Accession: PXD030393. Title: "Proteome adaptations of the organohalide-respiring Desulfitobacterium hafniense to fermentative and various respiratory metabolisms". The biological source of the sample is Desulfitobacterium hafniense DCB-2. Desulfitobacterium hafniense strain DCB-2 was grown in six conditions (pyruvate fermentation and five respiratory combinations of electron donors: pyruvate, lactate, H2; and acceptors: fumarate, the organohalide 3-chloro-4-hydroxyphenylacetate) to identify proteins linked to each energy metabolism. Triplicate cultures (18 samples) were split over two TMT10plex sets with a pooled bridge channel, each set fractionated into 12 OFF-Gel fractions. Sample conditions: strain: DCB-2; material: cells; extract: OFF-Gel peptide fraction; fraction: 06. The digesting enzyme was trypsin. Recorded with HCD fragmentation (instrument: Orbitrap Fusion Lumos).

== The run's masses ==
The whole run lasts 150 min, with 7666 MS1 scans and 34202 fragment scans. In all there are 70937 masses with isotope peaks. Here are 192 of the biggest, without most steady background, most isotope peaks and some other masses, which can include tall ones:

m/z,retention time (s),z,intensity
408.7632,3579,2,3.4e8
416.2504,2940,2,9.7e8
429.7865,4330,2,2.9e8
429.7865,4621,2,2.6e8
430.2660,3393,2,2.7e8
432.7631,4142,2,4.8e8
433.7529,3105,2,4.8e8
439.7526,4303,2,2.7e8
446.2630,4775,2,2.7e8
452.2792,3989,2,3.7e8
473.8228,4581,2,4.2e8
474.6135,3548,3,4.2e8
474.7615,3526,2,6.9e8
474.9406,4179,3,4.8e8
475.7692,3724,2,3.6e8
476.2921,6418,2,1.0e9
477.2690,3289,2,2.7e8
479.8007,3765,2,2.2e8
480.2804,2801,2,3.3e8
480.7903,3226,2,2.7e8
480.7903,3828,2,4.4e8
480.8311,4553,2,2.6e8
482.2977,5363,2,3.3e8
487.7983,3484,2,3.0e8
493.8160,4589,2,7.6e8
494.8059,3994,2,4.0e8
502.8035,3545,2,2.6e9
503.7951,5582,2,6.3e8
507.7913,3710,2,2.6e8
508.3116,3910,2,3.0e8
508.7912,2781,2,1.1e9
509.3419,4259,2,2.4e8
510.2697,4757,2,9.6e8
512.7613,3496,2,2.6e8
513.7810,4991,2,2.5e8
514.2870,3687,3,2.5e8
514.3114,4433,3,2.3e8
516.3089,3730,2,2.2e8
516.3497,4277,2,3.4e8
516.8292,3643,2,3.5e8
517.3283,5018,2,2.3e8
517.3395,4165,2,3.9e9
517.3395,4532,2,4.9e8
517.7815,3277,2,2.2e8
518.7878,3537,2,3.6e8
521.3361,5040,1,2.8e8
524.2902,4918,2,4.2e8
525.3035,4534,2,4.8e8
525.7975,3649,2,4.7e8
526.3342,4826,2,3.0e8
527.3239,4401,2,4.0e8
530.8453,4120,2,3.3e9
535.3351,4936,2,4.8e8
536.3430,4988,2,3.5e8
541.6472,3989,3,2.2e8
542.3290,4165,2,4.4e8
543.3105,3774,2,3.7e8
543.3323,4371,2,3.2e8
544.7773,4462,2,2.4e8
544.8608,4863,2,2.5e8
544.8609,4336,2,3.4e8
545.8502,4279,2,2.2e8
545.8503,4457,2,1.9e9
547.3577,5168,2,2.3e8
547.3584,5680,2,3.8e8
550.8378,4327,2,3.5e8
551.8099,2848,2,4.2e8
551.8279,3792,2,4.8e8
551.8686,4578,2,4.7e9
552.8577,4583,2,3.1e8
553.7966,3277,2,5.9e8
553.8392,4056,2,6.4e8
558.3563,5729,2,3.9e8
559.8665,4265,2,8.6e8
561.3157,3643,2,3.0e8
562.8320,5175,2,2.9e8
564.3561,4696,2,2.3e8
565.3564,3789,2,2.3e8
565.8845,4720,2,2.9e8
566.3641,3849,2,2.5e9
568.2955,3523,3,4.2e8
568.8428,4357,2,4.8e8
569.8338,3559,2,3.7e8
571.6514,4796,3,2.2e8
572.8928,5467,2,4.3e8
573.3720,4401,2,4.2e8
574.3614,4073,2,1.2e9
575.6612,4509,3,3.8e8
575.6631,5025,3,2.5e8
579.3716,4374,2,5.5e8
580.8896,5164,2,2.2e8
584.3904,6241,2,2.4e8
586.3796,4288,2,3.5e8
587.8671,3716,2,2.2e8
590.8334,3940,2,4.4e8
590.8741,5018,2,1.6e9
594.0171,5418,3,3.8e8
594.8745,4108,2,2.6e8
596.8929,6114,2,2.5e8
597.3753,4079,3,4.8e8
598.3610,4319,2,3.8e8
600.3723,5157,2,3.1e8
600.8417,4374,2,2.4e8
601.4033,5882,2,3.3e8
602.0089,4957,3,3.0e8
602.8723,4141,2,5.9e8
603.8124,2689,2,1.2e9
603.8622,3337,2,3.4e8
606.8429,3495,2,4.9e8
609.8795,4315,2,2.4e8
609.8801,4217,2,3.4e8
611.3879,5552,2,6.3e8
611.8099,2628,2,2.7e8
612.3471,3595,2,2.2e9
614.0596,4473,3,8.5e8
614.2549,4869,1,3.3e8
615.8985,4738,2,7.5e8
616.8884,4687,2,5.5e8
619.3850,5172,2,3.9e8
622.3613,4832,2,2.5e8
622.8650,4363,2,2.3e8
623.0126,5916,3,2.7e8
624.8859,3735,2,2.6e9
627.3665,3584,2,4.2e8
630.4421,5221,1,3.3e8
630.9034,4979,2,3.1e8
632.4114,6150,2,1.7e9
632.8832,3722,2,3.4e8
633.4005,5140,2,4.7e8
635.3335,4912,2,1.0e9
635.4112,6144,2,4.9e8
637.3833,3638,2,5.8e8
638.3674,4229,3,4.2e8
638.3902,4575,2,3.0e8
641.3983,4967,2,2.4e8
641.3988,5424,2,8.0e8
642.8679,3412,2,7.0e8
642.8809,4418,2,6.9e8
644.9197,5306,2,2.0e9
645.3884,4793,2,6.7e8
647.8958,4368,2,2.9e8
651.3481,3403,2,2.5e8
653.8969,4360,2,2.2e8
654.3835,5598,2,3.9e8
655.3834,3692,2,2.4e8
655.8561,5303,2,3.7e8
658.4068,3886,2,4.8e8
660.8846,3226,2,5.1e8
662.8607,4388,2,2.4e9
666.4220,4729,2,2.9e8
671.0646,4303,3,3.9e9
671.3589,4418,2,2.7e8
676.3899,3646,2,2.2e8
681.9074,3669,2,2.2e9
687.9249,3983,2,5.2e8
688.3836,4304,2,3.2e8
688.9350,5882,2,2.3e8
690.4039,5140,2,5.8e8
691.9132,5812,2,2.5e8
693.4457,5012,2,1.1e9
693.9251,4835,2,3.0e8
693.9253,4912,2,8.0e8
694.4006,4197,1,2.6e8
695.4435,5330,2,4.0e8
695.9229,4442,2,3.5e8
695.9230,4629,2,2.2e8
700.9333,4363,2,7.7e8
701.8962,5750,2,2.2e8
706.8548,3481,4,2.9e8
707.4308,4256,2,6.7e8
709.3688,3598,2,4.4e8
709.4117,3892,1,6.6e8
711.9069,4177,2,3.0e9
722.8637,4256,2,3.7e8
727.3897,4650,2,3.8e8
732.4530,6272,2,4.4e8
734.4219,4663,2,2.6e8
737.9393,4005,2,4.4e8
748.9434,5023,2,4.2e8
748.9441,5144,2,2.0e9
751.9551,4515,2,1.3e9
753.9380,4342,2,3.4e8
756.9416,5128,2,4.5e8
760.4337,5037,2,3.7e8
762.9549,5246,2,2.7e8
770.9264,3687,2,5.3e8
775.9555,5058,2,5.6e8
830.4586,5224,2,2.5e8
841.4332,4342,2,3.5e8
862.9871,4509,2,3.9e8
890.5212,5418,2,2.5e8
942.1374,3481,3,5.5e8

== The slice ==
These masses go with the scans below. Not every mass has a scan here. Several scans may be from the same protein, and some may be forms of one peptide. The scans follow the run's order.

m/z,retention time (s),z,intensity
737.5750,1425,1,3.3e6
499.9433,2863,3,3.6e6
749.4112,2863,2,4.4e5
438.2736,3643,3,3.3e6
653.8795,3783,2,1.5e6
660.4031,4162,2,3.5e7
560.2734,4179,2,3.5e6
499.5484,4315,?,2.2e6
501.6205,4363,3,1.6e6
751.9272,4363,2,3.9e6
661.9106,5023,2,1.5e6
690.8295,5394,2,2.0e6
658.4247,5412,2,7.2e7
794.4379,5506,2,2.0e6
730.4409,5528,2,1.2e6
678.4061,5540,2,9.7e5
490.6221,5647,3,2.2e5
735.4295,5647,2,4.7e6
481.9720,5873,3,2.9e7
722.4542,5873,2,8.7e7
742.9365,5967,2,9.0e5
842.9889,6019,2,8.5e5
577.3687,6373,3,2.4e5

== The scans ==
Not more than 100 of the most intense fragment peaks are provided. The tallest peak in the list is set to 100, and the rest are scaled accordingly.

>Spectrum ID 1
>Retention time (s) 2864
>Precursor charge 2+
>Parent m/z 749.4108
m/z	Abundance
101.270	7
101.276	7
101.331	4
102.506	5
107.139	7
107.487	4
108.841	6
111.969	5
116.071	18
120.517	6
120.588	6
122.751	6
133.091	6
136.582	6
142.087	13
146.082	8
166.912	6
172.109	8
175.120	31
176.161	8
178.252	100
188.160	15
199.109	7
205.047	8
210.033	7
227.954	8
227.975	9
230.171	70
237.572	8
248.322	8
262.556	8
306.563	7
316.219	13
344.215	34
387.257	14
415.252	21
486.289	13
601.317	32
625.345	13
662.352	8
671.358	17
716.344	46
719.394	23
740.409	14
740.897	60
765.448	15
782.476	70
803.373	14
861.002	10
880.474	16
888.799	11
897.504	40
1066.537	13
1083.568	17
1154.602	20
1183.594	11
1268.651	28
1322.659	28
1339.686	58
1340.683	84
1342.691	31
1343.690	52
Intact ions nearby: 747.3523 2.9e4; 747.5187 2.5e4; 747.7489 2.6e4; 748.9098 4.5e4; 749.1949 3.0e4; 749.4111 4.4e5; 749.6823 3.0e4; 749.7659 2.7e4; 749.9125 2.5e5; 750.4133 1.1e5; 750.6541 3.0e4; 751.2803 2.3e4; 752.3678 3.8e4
Candidates, best first:
1. (+229.16)-NAADDSYK(+229.16)R (confident)
Peak identities:
175.12 → y1
230.17 → cleaved tag
316.22 → a1
344.22 → b1
387.26 → a2
415.25 → b2
486.29 → b3
601.32 → b4
662.35 → b8^2
716.34 → b5
740.41 → prec-H2O^2
740.90 → prec-NH3^2
765.45 → y4-NH3
782.48 → y4
803.37 → b6
880.47 → y5-NH3
897.50 → y5
1066.54 → y7-NH3
1083.57 → y7
1154.60 → y8

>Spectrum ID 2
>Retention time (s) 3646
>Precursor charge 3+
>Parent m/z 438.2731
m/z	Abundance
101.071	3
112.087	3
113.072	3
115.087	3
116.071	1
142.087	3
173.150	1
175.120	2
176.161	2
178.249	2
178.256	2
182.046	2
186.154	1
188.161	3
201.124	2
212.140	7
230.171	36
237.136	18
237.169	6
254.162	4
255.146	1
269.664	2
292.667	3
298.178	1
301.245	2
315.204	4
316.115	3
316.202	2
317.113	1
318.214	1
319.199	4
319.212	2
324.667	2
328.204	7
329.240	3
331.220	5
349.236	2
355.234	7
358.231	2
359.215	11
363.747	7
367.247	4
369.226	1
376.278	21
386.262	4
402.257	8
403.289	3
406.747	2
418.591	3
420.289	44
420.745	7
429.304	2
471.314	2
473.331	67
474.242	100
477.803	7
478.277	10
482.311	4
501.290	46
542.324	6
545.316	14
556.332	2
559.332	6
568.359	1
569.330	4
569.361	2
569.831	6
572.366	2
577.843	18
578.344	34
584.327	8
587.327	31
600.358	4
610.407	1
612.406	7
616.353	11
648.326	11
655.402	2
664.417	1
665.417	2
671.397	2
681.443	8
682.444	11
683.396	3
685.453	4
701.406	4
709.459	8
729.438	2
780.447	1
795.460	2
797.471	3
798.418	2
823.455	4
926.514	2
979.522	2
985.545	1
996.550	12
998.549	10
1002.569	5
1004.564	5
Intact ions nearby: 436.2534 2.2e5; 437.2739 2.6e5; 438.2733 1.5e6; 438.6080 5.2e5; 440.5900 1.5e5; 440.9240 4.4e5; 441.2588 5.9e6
Candidates, best first:
1. (+229.16)-EDLPRPK(+229.16) (probable)
Peak identities:
112.09 → immonium R-NH3
230.17 → cleaved tag
237.17 → y2^2
254.16 → internal PR
331.22 → a1
355.23 → y4-NH3^2
359.22 → b1
363.75 → y4^2
367.25 → internal LPR
376.28 → y1
420.29 → y5^2
420.75 → b5^2
473.33 → y2
474.24 → b2
477.80 → y6^2
559.33 → a3
587.33 → b3
612.41 → y3-NH3
709.46 → y4-NH3
823.46 → b5-NH3

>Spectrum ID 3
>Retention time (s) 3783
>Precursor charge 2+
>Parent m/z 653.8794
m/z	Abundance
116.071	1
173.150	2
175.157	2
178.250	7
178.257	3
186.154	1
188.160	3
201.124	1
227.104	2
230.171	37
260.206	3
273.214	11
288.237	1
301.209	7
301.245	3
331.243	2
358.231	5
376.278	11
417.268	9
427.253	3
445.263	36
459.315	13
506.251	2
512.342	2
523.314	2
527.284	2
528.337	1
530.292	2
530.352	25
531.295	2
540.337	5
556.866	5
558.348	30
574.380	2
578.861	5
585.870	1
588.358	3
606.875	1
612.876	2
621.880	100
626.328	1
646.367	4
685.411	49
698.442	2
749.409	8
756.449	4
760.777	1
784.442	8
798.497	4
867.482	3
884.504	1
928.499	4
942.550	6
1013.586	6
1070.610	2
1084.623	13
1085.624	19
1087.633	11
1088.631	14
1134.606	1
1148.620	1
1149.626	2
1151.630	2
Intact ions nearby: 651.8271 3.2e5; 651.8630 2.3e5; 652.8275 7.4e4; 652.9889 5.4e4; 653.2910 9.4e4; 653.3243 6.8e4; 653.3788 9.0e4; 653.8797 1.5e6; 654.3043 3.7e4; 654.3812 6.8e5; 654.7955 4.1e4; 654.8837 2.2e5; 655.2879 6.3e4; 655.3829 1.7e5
Candidates, best first:
1. (+229.16)-AGSIPEM(+15.99)K(+229.16) (confident)
Peak identities:
230.17 → cleaved tag
273.21 → a1
301.21 → b1
358.23 → b2
376.28 → y1
417.27 → a3
427.25 → b3-H2O
445.26 → b3
459.32 → y2-CH4SO
523.31 → y2
530.35 → a4
540.34 → b4-H2O
558.35 → b4
588.36 → y3-CH4SO
621.88 → prec-CH4SO^2
685.41 → y4-CH4SO
749.41 → y4
756.45 → a6
784.44 → b6
798.50 → y5-CH4SO
867.48 → b7-CH4SO
942.55 → y7-CH4SO

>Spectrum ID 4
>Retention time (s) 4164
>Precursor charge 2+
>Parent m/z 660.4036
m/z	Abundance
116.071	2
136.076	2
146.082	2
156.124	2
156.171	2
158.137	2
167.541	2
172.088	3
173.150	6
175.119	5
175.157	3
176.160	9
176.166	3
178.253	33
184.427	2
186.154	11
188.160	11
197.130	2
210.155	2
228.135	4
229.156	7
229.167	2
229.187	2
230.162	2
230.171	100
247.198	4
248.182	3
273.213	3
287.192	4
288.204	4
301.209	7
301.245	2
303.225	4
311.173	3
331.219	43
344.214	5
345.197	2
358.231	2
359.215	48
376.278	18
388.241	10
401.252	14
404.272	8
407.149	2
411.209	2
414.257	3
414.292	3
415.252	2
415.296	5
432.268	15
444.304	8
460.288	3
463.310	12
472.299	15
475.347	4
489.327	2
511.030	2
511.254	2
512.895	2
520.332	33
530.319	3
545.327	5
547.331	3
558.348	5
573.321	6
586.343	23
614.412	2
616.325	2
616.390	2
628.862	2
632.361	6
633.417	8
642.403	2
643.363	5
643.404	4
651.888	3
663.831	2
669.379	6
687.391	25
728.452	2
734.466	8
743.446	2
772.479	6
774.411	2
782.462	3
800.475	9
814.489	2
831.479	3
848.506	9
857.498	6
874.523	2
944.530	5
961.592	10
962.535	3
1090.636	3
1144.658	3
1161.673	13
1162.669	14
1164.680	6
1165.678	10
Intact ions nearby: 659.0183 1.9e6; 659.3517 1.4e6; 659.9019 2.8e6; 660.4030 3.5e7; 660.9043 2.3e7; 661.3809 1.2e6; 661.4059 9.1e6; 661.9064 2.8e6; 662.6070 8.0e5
Candidates, best first:
1. (+229.16)-EINTIGSK(+229.16) (confident)
Peak identities:
228.14 → internal IN
230.17 → cleaved tag
331.22 → a1
359.22 → b1
376.28 → y1
444.30 → a2
463.31 → y2
472.30 → b2
520.33 → y3
558.35 → a3
586.34 → b3
616.39 → y4-NH3
633.42 → y4
651.89 → prec-NH3^2
669.38 → b4-H2O
687.39 → b4
734.47 → y5
772.48 → a5
782.46 → b5-H2O
800.48 → b5
831.48 → y6-NH3
848.51 → y6
857.50 → b6
944.53 → b7
961.59 → y7

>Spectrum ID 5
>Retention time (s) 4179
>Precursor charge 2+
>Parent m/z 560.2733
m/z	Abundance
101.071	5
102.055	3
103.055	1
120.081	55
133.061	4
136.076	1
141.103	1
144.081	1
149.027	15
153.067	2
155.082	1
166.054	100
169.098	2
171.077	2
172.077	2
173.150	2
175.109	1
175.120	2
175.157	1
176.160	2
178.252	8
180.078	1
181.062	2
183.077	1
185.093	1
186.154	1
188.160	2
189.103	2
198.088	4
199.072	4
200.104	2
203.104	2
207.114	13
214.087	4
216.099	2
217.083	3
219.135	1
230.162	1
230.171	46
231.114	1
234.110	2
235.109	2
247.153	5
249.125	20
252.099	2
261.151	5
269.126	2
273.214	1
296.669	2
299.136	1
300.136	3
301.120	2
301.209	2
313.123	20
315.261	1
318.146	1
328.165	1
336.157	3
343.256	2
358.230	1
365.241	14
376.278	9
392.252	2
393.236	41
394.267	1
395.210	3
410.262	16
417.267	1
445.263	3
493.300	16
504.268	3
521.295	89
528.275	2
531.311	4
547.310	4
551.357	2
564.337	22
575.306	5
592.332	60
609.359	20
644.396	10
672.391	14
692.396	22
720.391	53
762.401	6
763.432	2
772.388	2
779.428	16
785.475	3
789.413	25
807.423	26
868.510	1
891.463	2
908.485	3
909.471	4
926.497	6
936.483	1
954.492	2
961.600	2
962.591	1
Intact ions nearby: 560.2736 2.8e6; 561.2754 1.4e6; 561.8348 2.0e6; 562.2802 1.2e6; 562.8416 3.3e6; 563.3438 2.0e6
Candidates, best first:
1. (+229.16)-YQAQSFM(+15.99) (confident)
Peak identities:
101.07 → immonium Q
102.06 → y1-CH4SO
120.08 → immonium F
136.08 → immonium Y
166.05 → y1
198.09 → internal QS-H2O
200.10 → internal QA
207.11 → internal SF-CO
216.10 → internal QS
230.17 → cleaved tag
235.11 → internal SF
249.13 → y2-CH4SO
313.12 → y2
328.17 → internal QAQ
336.16 → y3-CH4SO
365.24 → a1
393.24 → b1
493.30 → a2
504.27 → b2-NH3
521.30 → b2
528.28 → prec-CH4SO^2
564.34 → a3
575.31 → b3-NH3
592.33 → b3
692.40 → a4
720.39 → b4
779.43 → a5
789.41 → b5-H2O
807.42 → b5
926.50 → a6
936.48 → b6-H2O
954.49 → b6

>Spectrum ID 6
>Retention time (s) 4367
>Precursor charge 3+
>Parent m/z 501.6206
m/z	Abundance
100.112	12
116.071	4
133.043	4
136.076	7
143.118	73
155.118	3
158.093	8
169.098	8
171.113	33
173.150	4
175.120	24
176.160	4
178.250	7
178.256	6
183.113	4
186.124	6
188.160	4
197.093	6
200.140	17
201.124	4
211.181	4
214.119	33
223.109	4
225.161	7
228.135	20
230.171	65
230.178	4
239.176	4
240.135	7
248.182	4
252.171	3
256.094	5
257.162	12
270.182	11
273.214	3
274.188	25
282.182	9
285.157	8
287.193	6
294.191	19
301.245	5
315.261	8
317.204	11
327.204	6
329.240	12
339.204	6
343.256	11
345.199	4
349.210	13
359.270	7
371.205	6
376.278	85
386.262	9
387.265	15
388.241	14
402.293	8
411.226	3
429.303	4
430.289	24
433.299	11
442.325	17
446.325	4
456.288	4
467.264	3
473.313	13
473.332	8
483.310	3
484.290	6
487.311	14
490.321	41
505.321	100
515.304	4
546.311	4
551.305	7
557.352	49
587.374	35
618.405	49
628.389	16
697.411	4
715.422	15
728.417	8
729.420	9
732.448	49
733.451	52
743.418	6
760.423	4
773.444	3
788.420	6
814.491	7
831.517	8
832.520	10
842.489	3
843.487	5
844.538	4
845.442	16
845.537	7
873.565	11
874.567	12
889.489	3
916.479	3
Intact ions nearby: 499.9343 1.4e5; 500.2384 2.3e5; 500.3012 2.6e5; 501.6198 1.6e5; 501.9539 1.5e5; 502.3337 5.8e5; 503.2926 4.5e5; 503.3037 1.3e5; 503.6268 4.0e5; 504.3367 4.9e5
Candidates, best first:
1. (+229.16)-VLDAC(+57.02)GAPGGK(+229.16) (confident)
Peak identities:
133.04 → immonium C(cam)
230.17 → cleaved tag
294.19 → y4^2
301.25 → a1
329.24 → b1
376.28 → y1
433.30 → y2
442.33 → b2
490.32 → y3
557.35 → b3
587.37 → y4
628.39 → b4
760.42 → a5
788.42 → b5
845.44 → b6
916.48 → b7

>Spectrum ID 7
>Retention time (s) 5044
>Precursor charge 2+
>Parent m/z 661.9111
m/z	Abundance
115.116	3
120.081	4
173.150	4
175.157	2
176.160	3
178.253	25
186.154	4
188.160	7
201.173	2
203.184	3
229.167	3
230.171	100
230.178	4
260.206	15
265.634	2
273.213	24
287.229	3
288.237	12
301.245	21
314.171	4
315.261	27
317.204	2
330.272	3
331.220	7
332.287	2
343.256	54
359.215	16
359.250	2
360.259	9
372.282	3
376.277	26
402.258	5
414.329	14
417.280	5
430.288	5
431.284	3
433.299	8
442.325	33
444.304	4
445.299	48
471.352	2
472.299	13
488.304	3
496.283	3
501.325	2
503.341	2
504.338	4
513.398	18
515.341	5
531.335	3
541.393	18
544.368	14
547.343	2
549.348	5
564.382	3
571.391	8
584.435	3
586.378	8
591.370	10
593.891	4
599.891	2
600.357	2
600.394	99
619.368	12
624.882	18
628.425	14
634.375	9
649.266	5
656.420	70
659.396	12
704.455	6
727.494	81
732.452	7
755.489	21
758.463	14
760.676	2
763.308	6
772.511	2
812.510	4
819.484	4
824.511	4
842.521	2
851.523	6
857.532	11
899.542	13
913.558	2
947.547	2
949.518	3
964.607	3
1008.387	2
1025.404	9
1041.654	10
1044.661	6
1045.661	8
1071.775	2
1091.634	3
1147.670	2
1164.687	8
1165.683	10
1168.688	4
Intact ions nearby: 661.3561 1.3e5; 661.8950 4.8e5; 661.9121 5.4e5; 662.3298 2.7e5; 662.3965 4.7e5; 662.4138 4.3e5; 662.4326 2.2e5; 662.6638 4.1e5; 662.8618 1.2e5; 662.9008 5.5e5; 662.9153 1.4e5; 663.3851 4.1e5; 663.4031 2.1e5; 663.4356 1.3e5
Candidates, best first:
1. (+229.16)-EIFISQK(+229.16) (probable)
Peak identities:
120.08 → immonium F
230.17 → cleaved tag
331.22 → a1
359.22 → b1
359.25 → y1-NH3
376.28 → y1
444.30 → a2
472.30 → b2
504.34 → y2
591.37 → y3
619.37 → b3
704.46 → y4
732.45 → b4
819.48 → b5
851.52 → y5
947.55 → b6
964.61 → y6

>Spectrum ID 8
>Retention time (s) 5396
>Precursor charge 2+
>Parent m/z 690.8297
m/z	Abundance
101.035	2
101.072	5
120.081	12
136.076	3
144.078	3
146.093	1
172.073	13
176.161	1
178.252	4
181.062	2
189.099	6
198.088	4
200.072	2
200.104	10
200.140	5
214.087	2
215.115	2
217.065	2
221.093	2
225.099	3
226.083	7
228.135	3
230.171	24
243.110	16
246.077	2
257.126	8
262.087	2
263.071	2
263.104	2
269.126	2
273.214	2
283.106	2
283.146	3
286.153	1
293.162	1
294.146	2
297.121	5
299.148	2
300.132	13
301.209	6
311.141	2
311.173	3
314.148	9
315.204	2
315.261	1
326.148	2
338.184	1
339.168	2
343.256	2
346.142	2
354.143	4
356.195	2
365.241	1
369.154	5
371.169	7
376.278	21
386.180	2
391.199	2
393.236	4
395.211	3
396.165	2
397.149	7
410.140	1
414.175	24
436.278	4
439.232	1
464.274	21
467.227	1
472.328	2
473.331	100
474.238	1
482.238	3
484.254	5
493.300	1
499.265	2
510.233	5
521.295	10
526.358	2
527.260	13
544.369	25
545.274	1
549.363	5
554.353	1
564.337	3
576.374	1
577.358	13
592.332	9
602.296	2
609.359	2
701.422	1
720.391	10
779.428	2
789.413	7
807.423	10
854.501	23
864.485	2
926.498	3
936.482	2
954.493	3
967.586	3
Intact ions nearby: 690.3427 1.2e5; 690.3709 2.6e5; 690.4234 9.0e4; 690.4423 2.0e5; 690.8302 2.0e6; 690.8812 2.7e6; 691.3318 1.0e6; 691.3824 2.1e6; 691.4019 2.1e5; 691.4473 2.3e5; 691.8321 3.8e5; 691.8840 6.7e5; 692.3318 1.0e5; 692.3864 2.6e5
Compared with scan 5, the neutral mass is about 261.11 Da heavier. Recurring here: scan 5's b1, b2, b3, b4, b5 and b6.
Candidates, best first:
1. (+229.16)-YQAQSFM(+15.99)NF (likely)
Peak identities:
101.07 → immonium Q
120.08 → immonium F
136.08 → immonium Y
230.17 → cleaved tag
263.10 → y2-NH3
365.24 → a1
393.24 → b1
410.14 → y3-NH3
493.30 → a2
510.23 → y4-CH4SO
521.30 → b2
564.34 → a3
592.33 → b3
720.39 → b4
779.43 → a5
789.41 → b5-H2O
807.42 → b5
926.50 → a6
936.48 → b6-H2O
954.49 → b6

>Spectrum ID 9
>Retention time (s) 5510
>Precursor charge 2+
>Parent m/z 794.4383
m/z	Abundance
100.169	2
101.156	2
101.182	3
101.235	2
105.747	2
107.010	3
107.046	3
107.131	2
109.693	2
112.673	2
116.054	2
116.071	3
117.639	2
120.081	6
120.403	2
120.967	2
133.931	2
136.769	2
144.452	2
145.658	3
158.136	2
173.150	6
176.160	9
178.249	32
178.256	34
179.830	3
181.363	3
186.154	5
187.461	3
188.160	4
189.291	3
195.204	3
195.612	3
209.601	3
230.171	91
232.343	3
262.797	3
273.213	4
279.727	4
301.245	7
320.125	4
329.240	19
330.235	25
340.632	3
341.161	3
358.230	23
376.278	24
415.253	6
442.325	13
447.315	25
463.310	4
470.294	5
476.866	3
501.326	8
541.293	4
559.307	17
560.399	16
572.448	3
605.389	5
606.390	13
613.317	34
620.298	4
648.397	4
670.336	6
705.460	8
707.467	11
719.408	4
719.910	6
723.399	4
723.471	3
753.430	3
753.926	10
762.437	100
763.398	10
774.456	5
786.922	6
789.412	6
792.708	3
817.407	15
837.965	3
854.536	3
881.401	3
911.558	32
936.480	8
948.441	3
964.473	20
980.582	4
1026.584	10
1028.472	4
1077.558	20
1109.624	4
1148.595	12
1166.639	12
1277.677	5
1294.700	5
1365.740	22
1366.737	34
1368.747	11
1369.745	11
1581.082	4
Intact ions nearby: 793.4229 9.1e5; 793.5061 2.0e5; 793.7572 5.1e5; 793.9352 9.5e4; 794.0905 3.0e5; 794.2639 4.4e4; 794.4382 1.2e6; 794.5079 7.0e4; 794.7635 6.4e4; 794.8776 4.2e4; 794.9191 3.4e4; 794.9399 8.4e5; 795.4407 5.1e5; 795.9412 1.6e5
Candidates, best first:
1. (+229.16)-QGM(+15.99)DGFFLAK(+229.16) (confident)
Peak identities:
120.08 → immonium F
230.17 → cleaved tag
330.24 → a1
358.23 → b1
376.28 → y1
415.25 → b2
447.32 → y2
560.40 → y3
613.32 → b4-CH4SO
670.34 → b5-CH4SO
707.47 → y4
762.44 → prec-CH4SO^2
817.41 → b6-CH4SO
854.54 → y5
881.40 → b6
911.56 → y6
964.47 → b7-CH4SO
1026.58 → y7
1028.47 → b7
1077.56 → b8-CH4SO
1109.62 → y8-CH4SO
1148.60 → b9-CH4SO
1166.64 → y9-CH4SO

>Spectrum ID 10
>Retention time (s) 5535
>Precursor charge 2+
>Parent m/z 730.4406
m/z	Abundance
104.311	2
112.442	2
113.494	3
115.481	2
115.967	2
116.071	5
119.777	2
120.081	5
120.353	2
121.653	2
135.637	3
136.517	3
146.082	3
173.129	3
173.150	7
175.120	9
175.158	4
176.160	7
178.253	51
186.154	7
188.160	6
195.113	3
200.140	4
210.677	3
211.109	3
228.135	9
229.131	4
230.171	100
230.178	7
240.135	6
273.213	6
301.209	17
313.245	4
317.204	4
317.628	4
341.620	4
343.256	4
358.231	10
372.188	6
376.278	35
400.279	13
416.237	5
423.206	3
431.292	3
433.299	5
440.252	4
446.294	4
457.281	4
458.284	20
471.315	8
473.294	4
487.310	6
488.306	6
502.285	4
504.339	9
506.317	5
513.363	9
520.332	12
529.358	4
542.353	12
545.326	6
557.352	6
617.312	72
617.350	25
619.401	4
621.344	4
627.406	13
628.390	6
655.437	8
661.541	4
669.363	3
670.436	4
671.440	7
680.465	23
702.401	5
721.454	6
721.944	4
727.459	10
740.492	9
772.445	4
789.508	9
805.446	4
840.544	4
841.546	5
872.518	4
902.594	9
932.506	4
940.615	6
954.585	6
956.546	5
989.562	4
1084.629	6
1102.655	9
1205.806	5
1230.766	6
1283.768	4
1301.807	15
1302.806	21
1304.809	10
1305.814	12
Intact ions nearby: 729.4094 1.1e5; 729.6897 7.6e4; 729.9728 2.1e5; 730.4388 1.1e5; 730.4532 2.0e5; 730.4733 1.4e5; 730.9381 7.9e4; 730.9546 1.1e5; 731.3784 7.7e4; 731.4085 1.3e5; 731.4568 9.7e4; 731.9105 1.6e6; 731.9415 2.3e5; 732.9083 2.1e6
Candidates, best first:
1. (+229.16)-QLALWDQK(+229.16) (likely)
Peak identities:
230.17 → cleaved tag
358.23 → b1
376.28 → y1
471.32 → b2
487.31 → y2-NH3
504.34 → y2
542.35 → b3
655.44 → b4
805.45 → y4
956.55 → b6
989.56 → y6
1102.66 → y7

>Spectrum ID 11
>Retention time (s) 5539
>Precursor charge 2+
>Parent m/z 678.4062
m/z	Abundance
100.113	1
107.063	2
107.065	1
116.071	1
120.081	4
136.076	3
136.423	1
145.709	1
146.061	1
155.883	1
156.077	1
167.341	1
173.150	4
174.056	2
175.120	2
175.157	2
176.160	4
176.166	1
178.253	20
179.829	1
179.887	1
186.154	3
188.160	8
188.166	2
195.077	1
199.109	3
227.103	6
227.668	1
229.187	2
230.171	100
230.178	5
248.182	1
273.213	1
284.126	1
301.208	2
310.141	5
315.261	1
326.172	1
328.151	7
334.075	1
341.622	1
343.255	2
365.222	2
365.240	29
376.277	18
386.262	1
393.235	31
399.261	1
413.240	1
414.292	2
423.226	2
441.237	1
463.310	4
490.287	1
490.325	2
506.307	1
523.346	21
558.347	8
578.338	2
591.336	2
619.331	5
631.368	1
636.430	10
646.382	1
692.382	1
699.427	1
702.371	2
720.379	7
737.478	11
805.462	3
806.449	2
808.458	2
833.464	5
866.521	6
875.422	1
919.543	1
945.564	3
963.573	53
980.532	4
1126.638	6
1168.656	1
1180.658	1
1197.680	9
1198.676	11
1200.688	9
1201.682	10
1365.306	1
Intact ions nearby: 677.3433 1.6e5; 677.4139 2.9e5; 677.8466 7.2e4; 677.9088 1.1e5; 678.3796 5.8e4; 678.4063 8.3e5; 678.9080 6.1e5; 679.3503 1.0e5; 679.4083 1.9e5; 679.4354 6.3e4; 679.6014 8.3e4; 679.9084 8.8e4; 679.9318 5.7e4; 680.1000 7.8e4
Candidates, best first:
1. (+229.16)-YPETLFK(+229.16) (confident)
Peak identities:
120.08 → immonium F
136.08 → immonium Y
199.11 → internal PE-CO
227.10 → internal PE
230.17 → cleaved tag
310.14 → internal PET-H2O
328.15 → internal PET
365.24 → a1
376.28 → y1
393.24 → b1
441.24 → internal PETL
490.29 → b2
523.35 → y2
591.34 → a3
619.33 → b3
636.43 → y3
692.38 → a4
702.37 → b4-H2O
720.38 → b4
737.48 → y4
805.46 → a5
833.46 → b5
866.52 → y5
945.56 → y6-H2O
963.57 → y6
980.53 → b6

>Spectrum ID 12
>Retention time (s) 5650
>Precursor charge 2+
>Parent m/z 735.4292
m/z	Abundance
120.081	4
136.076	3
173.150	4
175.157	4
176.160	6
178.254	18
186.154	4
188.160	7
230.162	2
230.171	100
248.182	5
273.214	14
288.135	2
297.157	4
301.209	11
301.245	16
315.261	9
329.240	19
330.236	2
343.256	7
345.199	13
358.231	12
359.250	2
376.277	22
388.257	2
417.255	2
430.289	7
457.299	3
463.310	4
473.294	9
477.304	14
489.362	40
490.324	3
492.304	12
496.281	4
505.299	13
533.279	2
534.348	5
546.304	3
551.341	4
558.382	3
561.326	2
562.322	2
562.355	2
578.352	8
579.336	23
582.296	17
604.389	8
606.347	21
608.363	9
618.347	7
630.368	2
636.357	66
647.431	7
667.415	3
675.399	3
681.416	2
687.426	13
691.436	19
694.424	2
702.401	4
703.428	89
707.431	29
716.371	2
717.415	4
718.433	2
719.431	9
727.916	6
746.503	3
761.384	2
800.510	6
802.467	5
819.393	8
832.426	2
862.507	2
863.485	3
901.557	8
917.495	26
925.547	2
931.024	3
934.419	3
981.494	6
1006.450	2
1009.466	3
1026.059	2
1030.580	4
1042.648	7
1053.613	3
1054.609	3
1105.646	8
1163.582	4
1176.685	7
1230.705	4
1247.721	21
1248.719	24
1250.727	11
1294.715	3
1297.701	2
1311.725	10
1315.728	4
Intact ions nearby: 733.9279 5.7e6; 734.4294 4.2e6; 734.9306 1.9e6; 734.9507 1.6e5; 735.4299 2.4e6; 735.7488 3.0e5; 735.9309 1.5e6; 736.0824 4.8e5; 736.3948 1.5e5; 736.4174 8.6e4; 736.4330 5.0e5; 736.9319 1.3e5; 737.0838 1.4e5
Candidates, best first:
1. (+229.16)-AGFTIM(+15.99)DLK(+229.16) (probable)
Peak identities:
120.08 → immonium F
230.17 → cleaved tag
273.21 → a1
301.21 → b1
330.24 → a2
358.23 → b2
359.25 → y1-NH3
376.28 → y1
477.30 → a3
489.36 → y2
505.30 → b3
578.35 → a4
604.39 → y3
606.35 → b4
687.43 → y4-CH4SO
691.44 → a5
703.43 → prec-CH4SO^2
719.43 → b5
800.51 → y5-CH4SO
802.47 → b6-CH4SO
901.56 → y6-CH4SO
917.50 → b7-CH4SO
981.49 → b7
1030.58 → b8-CH4SO
1105.65 → y8-CH4SO

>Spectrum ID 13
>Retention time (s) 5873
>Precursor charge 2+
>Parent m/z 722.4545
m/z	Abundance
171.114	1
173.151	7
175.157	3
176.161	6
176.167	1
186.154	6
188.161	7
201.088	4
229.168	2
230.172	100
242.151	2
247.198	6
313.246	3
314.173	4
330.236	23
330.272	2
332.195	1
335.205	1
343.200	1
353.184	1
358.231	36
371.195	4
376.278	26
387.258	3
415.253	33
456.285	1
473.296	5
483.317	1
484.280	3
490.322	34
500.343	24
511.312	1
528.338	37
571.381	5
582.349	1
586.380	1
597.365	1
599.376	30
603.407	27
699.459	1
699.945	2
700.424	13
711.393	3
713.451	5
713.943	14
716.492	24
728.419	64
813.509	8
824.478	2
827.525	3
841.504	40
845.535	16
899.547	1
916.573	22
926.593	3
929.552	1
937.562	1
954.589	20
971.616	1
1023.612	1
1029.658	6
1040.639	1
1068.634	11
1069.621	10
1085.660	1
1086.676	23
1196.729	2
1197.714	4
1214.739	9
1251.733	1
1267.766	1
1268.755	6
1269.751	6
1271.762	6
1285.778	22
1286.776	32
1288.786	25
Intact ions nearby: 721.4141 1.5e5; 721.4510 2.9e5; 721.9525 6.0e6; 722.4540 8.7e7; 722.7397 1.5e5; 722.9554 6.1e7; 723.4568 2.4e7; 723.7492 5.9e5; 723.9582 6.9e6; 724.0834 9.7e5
Candidates, best first:
1. (+229.16)-QGLAELLNK(+229.16) (confident)
Peak identities:
171.11 → internal GL
201.09 → internal AE
230.17 → cleaved tag
242.15 → internal GLA
314.17 → internal LAE
330.24 → a1
358.23 → b1
371.20 → internal GLAE
376.28 → y1
387.26 → a2
415.25 → b2
473.30 → y2-NH3
490.32 → y2
500.34 → a3
511.31 → b3-NH3
528.34 → b3
571.38 → a4
582.35 → b4-NH3
586.38 → y3-NH3
599.38 → b4
603.41 → y3
699.46 → y4-NH3
700.42 → a5
711.39 → b5-NH3
713.45 → prec-H2O^2
713.94 → prec-NH3^2
716.49 → y4
728.42 → b5
813.51 → a6
824.48 → b6-NH3
827.53 → y5-H2O
841.50 → b6
845.54 → y5
899.55 → y6-NH3
916.57 → y6
926.59 → a7
937.56 → b7-NH3
954.59 → b7
1029.66 → y7
1040.64 → a8
1068.63 → b8
1086.68 → y8

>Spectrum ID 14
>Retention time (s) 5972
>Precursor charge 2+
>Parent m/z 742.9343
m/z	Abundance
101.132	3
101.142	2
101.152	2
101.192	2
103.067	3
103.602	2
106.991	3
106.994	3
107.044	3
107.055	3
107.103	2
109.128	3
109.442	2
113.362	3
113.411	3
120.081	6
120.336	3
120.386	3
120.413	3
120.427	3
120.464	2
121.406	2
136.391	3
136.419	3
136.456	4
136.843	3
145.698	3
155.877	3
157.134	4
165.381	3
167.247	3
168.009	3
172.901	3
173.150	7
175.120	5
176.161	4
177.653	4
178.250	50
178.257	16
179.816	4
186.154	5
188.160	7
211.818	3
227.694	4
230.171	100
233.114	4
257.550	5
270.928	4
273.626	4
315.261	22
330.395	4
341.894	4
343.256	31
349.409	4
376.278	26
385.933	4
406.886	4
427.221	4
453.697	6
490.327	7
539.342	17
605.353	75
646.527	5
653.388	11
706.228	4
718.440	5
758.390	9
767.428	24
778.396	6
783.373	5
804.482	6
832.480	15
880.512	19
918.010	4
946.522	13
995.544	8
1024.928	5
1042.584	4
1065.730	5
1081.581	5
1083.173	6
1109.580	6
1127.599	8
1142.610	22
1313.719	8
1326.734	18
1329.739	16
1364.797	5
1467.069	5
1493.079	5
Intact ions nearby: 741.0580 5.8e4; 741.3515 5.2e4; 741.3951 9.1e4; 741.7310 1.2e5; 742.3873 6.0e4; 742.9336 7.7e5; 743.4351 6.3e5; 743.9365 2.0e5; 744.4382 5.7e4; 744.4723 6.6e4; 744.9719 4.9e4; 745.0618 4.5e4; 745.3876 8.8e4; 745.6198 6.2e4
Candidates, best first:
1. (+229.16)-IFDINNYK(+229.16) (confident)
Peak identities:
120.08 → immonium F
230.17 → cleaved tag
315.26 → a1
343.26 → b1
376.28 → y1
490.33 → b2
539.34 → y2
605.35 → b3
653.39 → y3
718.44 → b4
767.43 → y4
804.48 → a5
832.48 → b5
880.51 → y5
946.52 → b6
995.54 → y6
1109.58 → b7
1142.61 → y7

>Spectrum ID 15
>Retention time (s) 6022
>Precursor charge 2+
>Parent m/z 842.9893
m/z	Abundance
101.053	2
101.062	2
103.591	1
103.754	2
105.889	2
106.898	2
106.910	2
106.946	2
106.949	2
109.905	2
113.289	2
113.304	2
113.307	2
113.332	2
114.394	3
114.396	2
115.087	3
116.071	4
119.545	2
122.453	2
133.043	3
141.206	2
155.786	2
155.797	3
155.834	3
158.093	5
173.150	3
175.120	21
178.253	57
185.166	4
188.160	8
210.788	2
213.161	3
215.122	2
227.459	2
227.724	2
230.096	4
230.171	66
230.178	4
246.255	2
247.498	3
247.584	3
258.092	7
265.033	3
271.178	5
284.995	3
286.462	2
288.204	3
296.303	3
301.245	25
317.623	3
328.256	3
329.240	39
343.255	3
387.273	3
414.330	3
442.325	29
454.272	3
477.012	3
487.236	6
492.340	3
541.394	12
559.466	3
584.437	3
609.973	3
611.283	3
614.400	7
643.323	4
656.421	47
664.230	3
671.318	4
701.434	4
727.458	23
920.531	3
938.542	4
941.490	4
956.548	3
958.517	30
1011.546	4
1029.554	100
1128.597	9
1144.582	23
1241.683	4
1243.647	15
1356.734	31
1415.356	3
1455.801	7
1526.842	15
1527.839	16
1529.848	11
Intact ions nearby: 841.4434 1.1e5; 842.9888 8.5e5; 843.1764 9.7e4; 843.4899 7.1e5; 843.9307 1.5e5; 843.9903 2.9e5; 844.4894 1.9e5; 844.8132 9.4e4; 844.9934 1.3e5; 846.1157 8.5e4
Candidates, best first:
1. (+229.16)-VLVDAPC(+57.02)SGLGVLR (confident)
Peak identities:
133.04 → immonium C(cam)
158.09 → y1-NH3
175.12 → y1
185.17 → internal LV-CO
213.16 → internal LV
230.10 → internal PC(+57.02)-CO
230.17 → cleaved tag
258.09 → internal PC(+57.02)
271.18 → y2-NH3
288.20 → y2
301.25 → a1
329.24 → b1
387.27 → y3
414.33 → a2
442.33 → b2
541.39 → b3
614.40 → y6
656.42 → b4
701.43 → y7
727.46 → b5
941.49 → y9-NH3
958.52 → y9
1011.55 → y10-H2O
1029.55 → y10
1128.60 → b9
1144.58 → y11
1241.68 → b10
1243.65 → y12
1356.73 → y13

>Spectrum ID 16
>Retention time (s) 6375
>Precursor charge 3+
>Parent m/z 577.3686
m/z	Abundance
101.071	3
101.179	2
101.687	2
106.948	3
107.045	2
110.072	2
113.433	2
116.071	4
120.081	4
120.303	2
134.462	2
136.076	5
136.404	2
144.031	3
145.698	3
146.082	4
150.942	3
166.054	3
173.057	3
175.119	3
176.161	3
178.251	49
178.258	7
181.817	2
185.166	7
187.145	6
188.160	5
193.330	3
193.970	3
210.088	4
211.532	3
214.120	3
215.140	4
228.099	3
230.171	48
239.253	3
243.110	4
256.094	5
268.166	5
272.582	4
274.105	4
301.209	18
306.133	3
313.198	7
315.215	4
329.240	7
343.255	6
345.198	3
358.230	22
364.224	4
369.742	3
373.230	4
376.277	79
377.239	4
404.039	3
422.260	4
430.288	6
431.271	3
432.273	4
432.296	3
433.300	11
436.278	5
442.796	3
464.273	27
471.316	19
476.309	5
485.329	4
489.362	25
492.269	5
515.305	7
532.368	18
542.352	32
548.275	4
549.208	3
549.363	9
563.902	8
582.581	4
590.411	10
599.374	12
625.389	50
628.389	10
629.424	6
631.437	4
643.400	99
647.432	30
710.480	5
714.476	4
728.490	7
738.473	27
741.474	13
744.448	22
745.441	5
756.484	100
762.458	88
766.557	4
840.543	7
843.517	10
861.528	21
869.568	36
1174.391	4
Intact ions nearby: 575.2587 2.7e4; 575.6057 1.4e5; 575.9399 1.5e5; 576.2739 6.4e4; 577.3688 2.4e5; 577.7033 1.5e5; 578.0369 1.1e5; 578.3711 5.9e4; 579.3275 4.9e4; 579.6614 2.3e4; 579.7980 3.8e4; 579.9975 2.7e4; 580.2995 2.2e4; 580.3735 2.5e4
Candidates, best first:
1. (+229.16)-QLATLLVN(+0.98)GTLK(+229.16) (probable)
Peak identities:
101.07 → immonium Q
173.06 → internal N(+0.98)G
187.15 → internal TL-CO
215.14 → internal TL
230.17 → cleaved tag
256.09 → internal N(+0.98)GT-H2O
274.11 → internal N(+0.98)GT
315.22 → y4-H2O^2
358.23 → b1
376.28 → y1
422.26 → y6-H2O^2
431.27 → y6^2
471.32 → b2
489.36 → y2
542.35 → b3
590.41 → y3
625.39 → b4-H2O
629.42 → y4-H2O
643.40 → b4
647.43 → y4
728.49 → a5
738.47 → b5-H2O
744.45 → y5-H2O
756.48 → b5
762.46 → y5
843.52 → y6-H2O
861.53 → y6
869.57 → b6

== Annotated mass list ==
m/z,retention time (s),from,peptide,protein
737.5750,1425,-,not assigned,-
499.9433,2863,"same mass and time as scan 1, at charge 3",(+229.16)-NAADDSYK(+229.16)R,RNA binding S1 domain protein (B8G2C6)
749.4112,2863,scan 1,(+229.16)-NAADDSYK(+229.16)R,RNA binding S1 domain protein (B8G2C6)
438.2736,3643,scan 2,(+229.16)-EDLPRPK(+229.16),RNA binding S1 domain protein (B8G2C6)
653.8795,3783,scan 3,(+229.16)-AGSIPEM(+15.99)K(+229.16),DSY1630
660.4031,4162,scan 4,(+229.16)-EINTIGSK(+229.16),YicC family protein (B8FSC4)
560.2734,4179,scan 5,(+229.16)-YQAQSFM(+15.99),"Transcriptional regulator, MarR family (B8G0X2)"
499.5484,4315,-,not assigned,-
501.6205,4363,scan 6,(+229.16)-VLDAC(+57.02)GAPGGK(+229.16),16S rRNA (cytosine(967)-C(5))-methyltransferase (B8FS79)
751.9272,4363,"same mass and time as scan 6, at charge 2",(+229.16)-VLDAC(+57.02)GAPGGK(+229.16),16S rRNA (cytosine(967)-C(5))-methyltransferase (B8FS79)
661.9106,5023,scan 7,(+229.16)-EIFISQK(+229.16),Ferredoxin (B8G1A7)
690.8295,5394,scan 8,(+229.16)-YQAQSFM(+15.99)NF (uncertain),"Transcriptional regulator, MarR family (B8G0X2), if the peptide is right"
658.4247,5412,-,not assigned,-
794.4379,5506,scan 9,(+229.16)-QGM(+15.99)DGFFLAK(+229.16),16S rRNA (cytosine(967)-C(5))-methyltransferase (B8FS79)
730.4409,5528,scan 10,(+229.16)-QLALWDQK(+229.16) (uncertain),"DSY1630, if the peptide is right"
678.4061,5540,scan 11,(+229.16)-YPETLFK(+229.16),DSY1630
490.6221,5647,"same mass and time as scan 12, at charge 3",(+229.16)-AGFTIM(+15.99)DLK(+229.16),RNA binding S1 domain protein (B8G2C6)
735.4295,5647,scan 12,(+229.16)-AGFTIM(+15.99)DLK(+229.16),RNA binding S1 domain protein (B8G2C6)
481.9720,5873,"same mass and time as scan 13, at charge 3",(+229.16)-QGLAELLNK(+229.16),"Transcriptional regulator, MarR family (B8G0X2)"
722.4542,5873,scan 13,(+229.16)-QGLAELLNK(+229.16),"Transcriptional regulator, MarR family (B8G0X2)"
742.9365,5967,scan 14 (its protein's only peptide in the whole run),(+229.16)-IFDINNYK(+229.16),Uncharacterized protein (B8FR18) (rests on one peptide)
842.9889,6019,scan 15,(+229.16)-VLVDAPC(+57.02)SGLGVLR,16S rRNA (cytosine(967)-C(5))-methyltransferase (B8FS79)
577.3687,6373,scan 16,(+229.16)-QLATLLVN(+0.98)GTLK(+229.16),16S rRNA (cytosine(967)-C(5))-methyltransferase (B8FS79)

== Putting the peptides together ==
- Scans 1, 2 and 12: 3 peptides of RNA binding S1 domain protein (Dhaf_1388, B8G2C6). These scans cover residues 262-270, 569-577 and 622-628 of its 721 residues.
- Scans 3 and 11: 2 peptides of UPF0182 protein DSY1630 (DSY1630, Q24X23). These scans cover residues 656-662 and 820-827 of its 960 residues. Scan 10 may belong here too.
- Scans 5 and 13: 2 peptides of Transcriptional regulator, MarR family (Dhaf_0324, B8G0X2). These scans cover residues 22-28 and 67-75 of its 203 residues. Scan 8 may belong here too.
- Scans 6, 9, 15 and 16: 4 peptides of 16S rRNA (cytosine(967)-C(5))-methyltransferase (Dhaf_3851, B8FS79). These scans cover residues 42-53, 257-267, 327-340 and 438-447 of its 453 residues.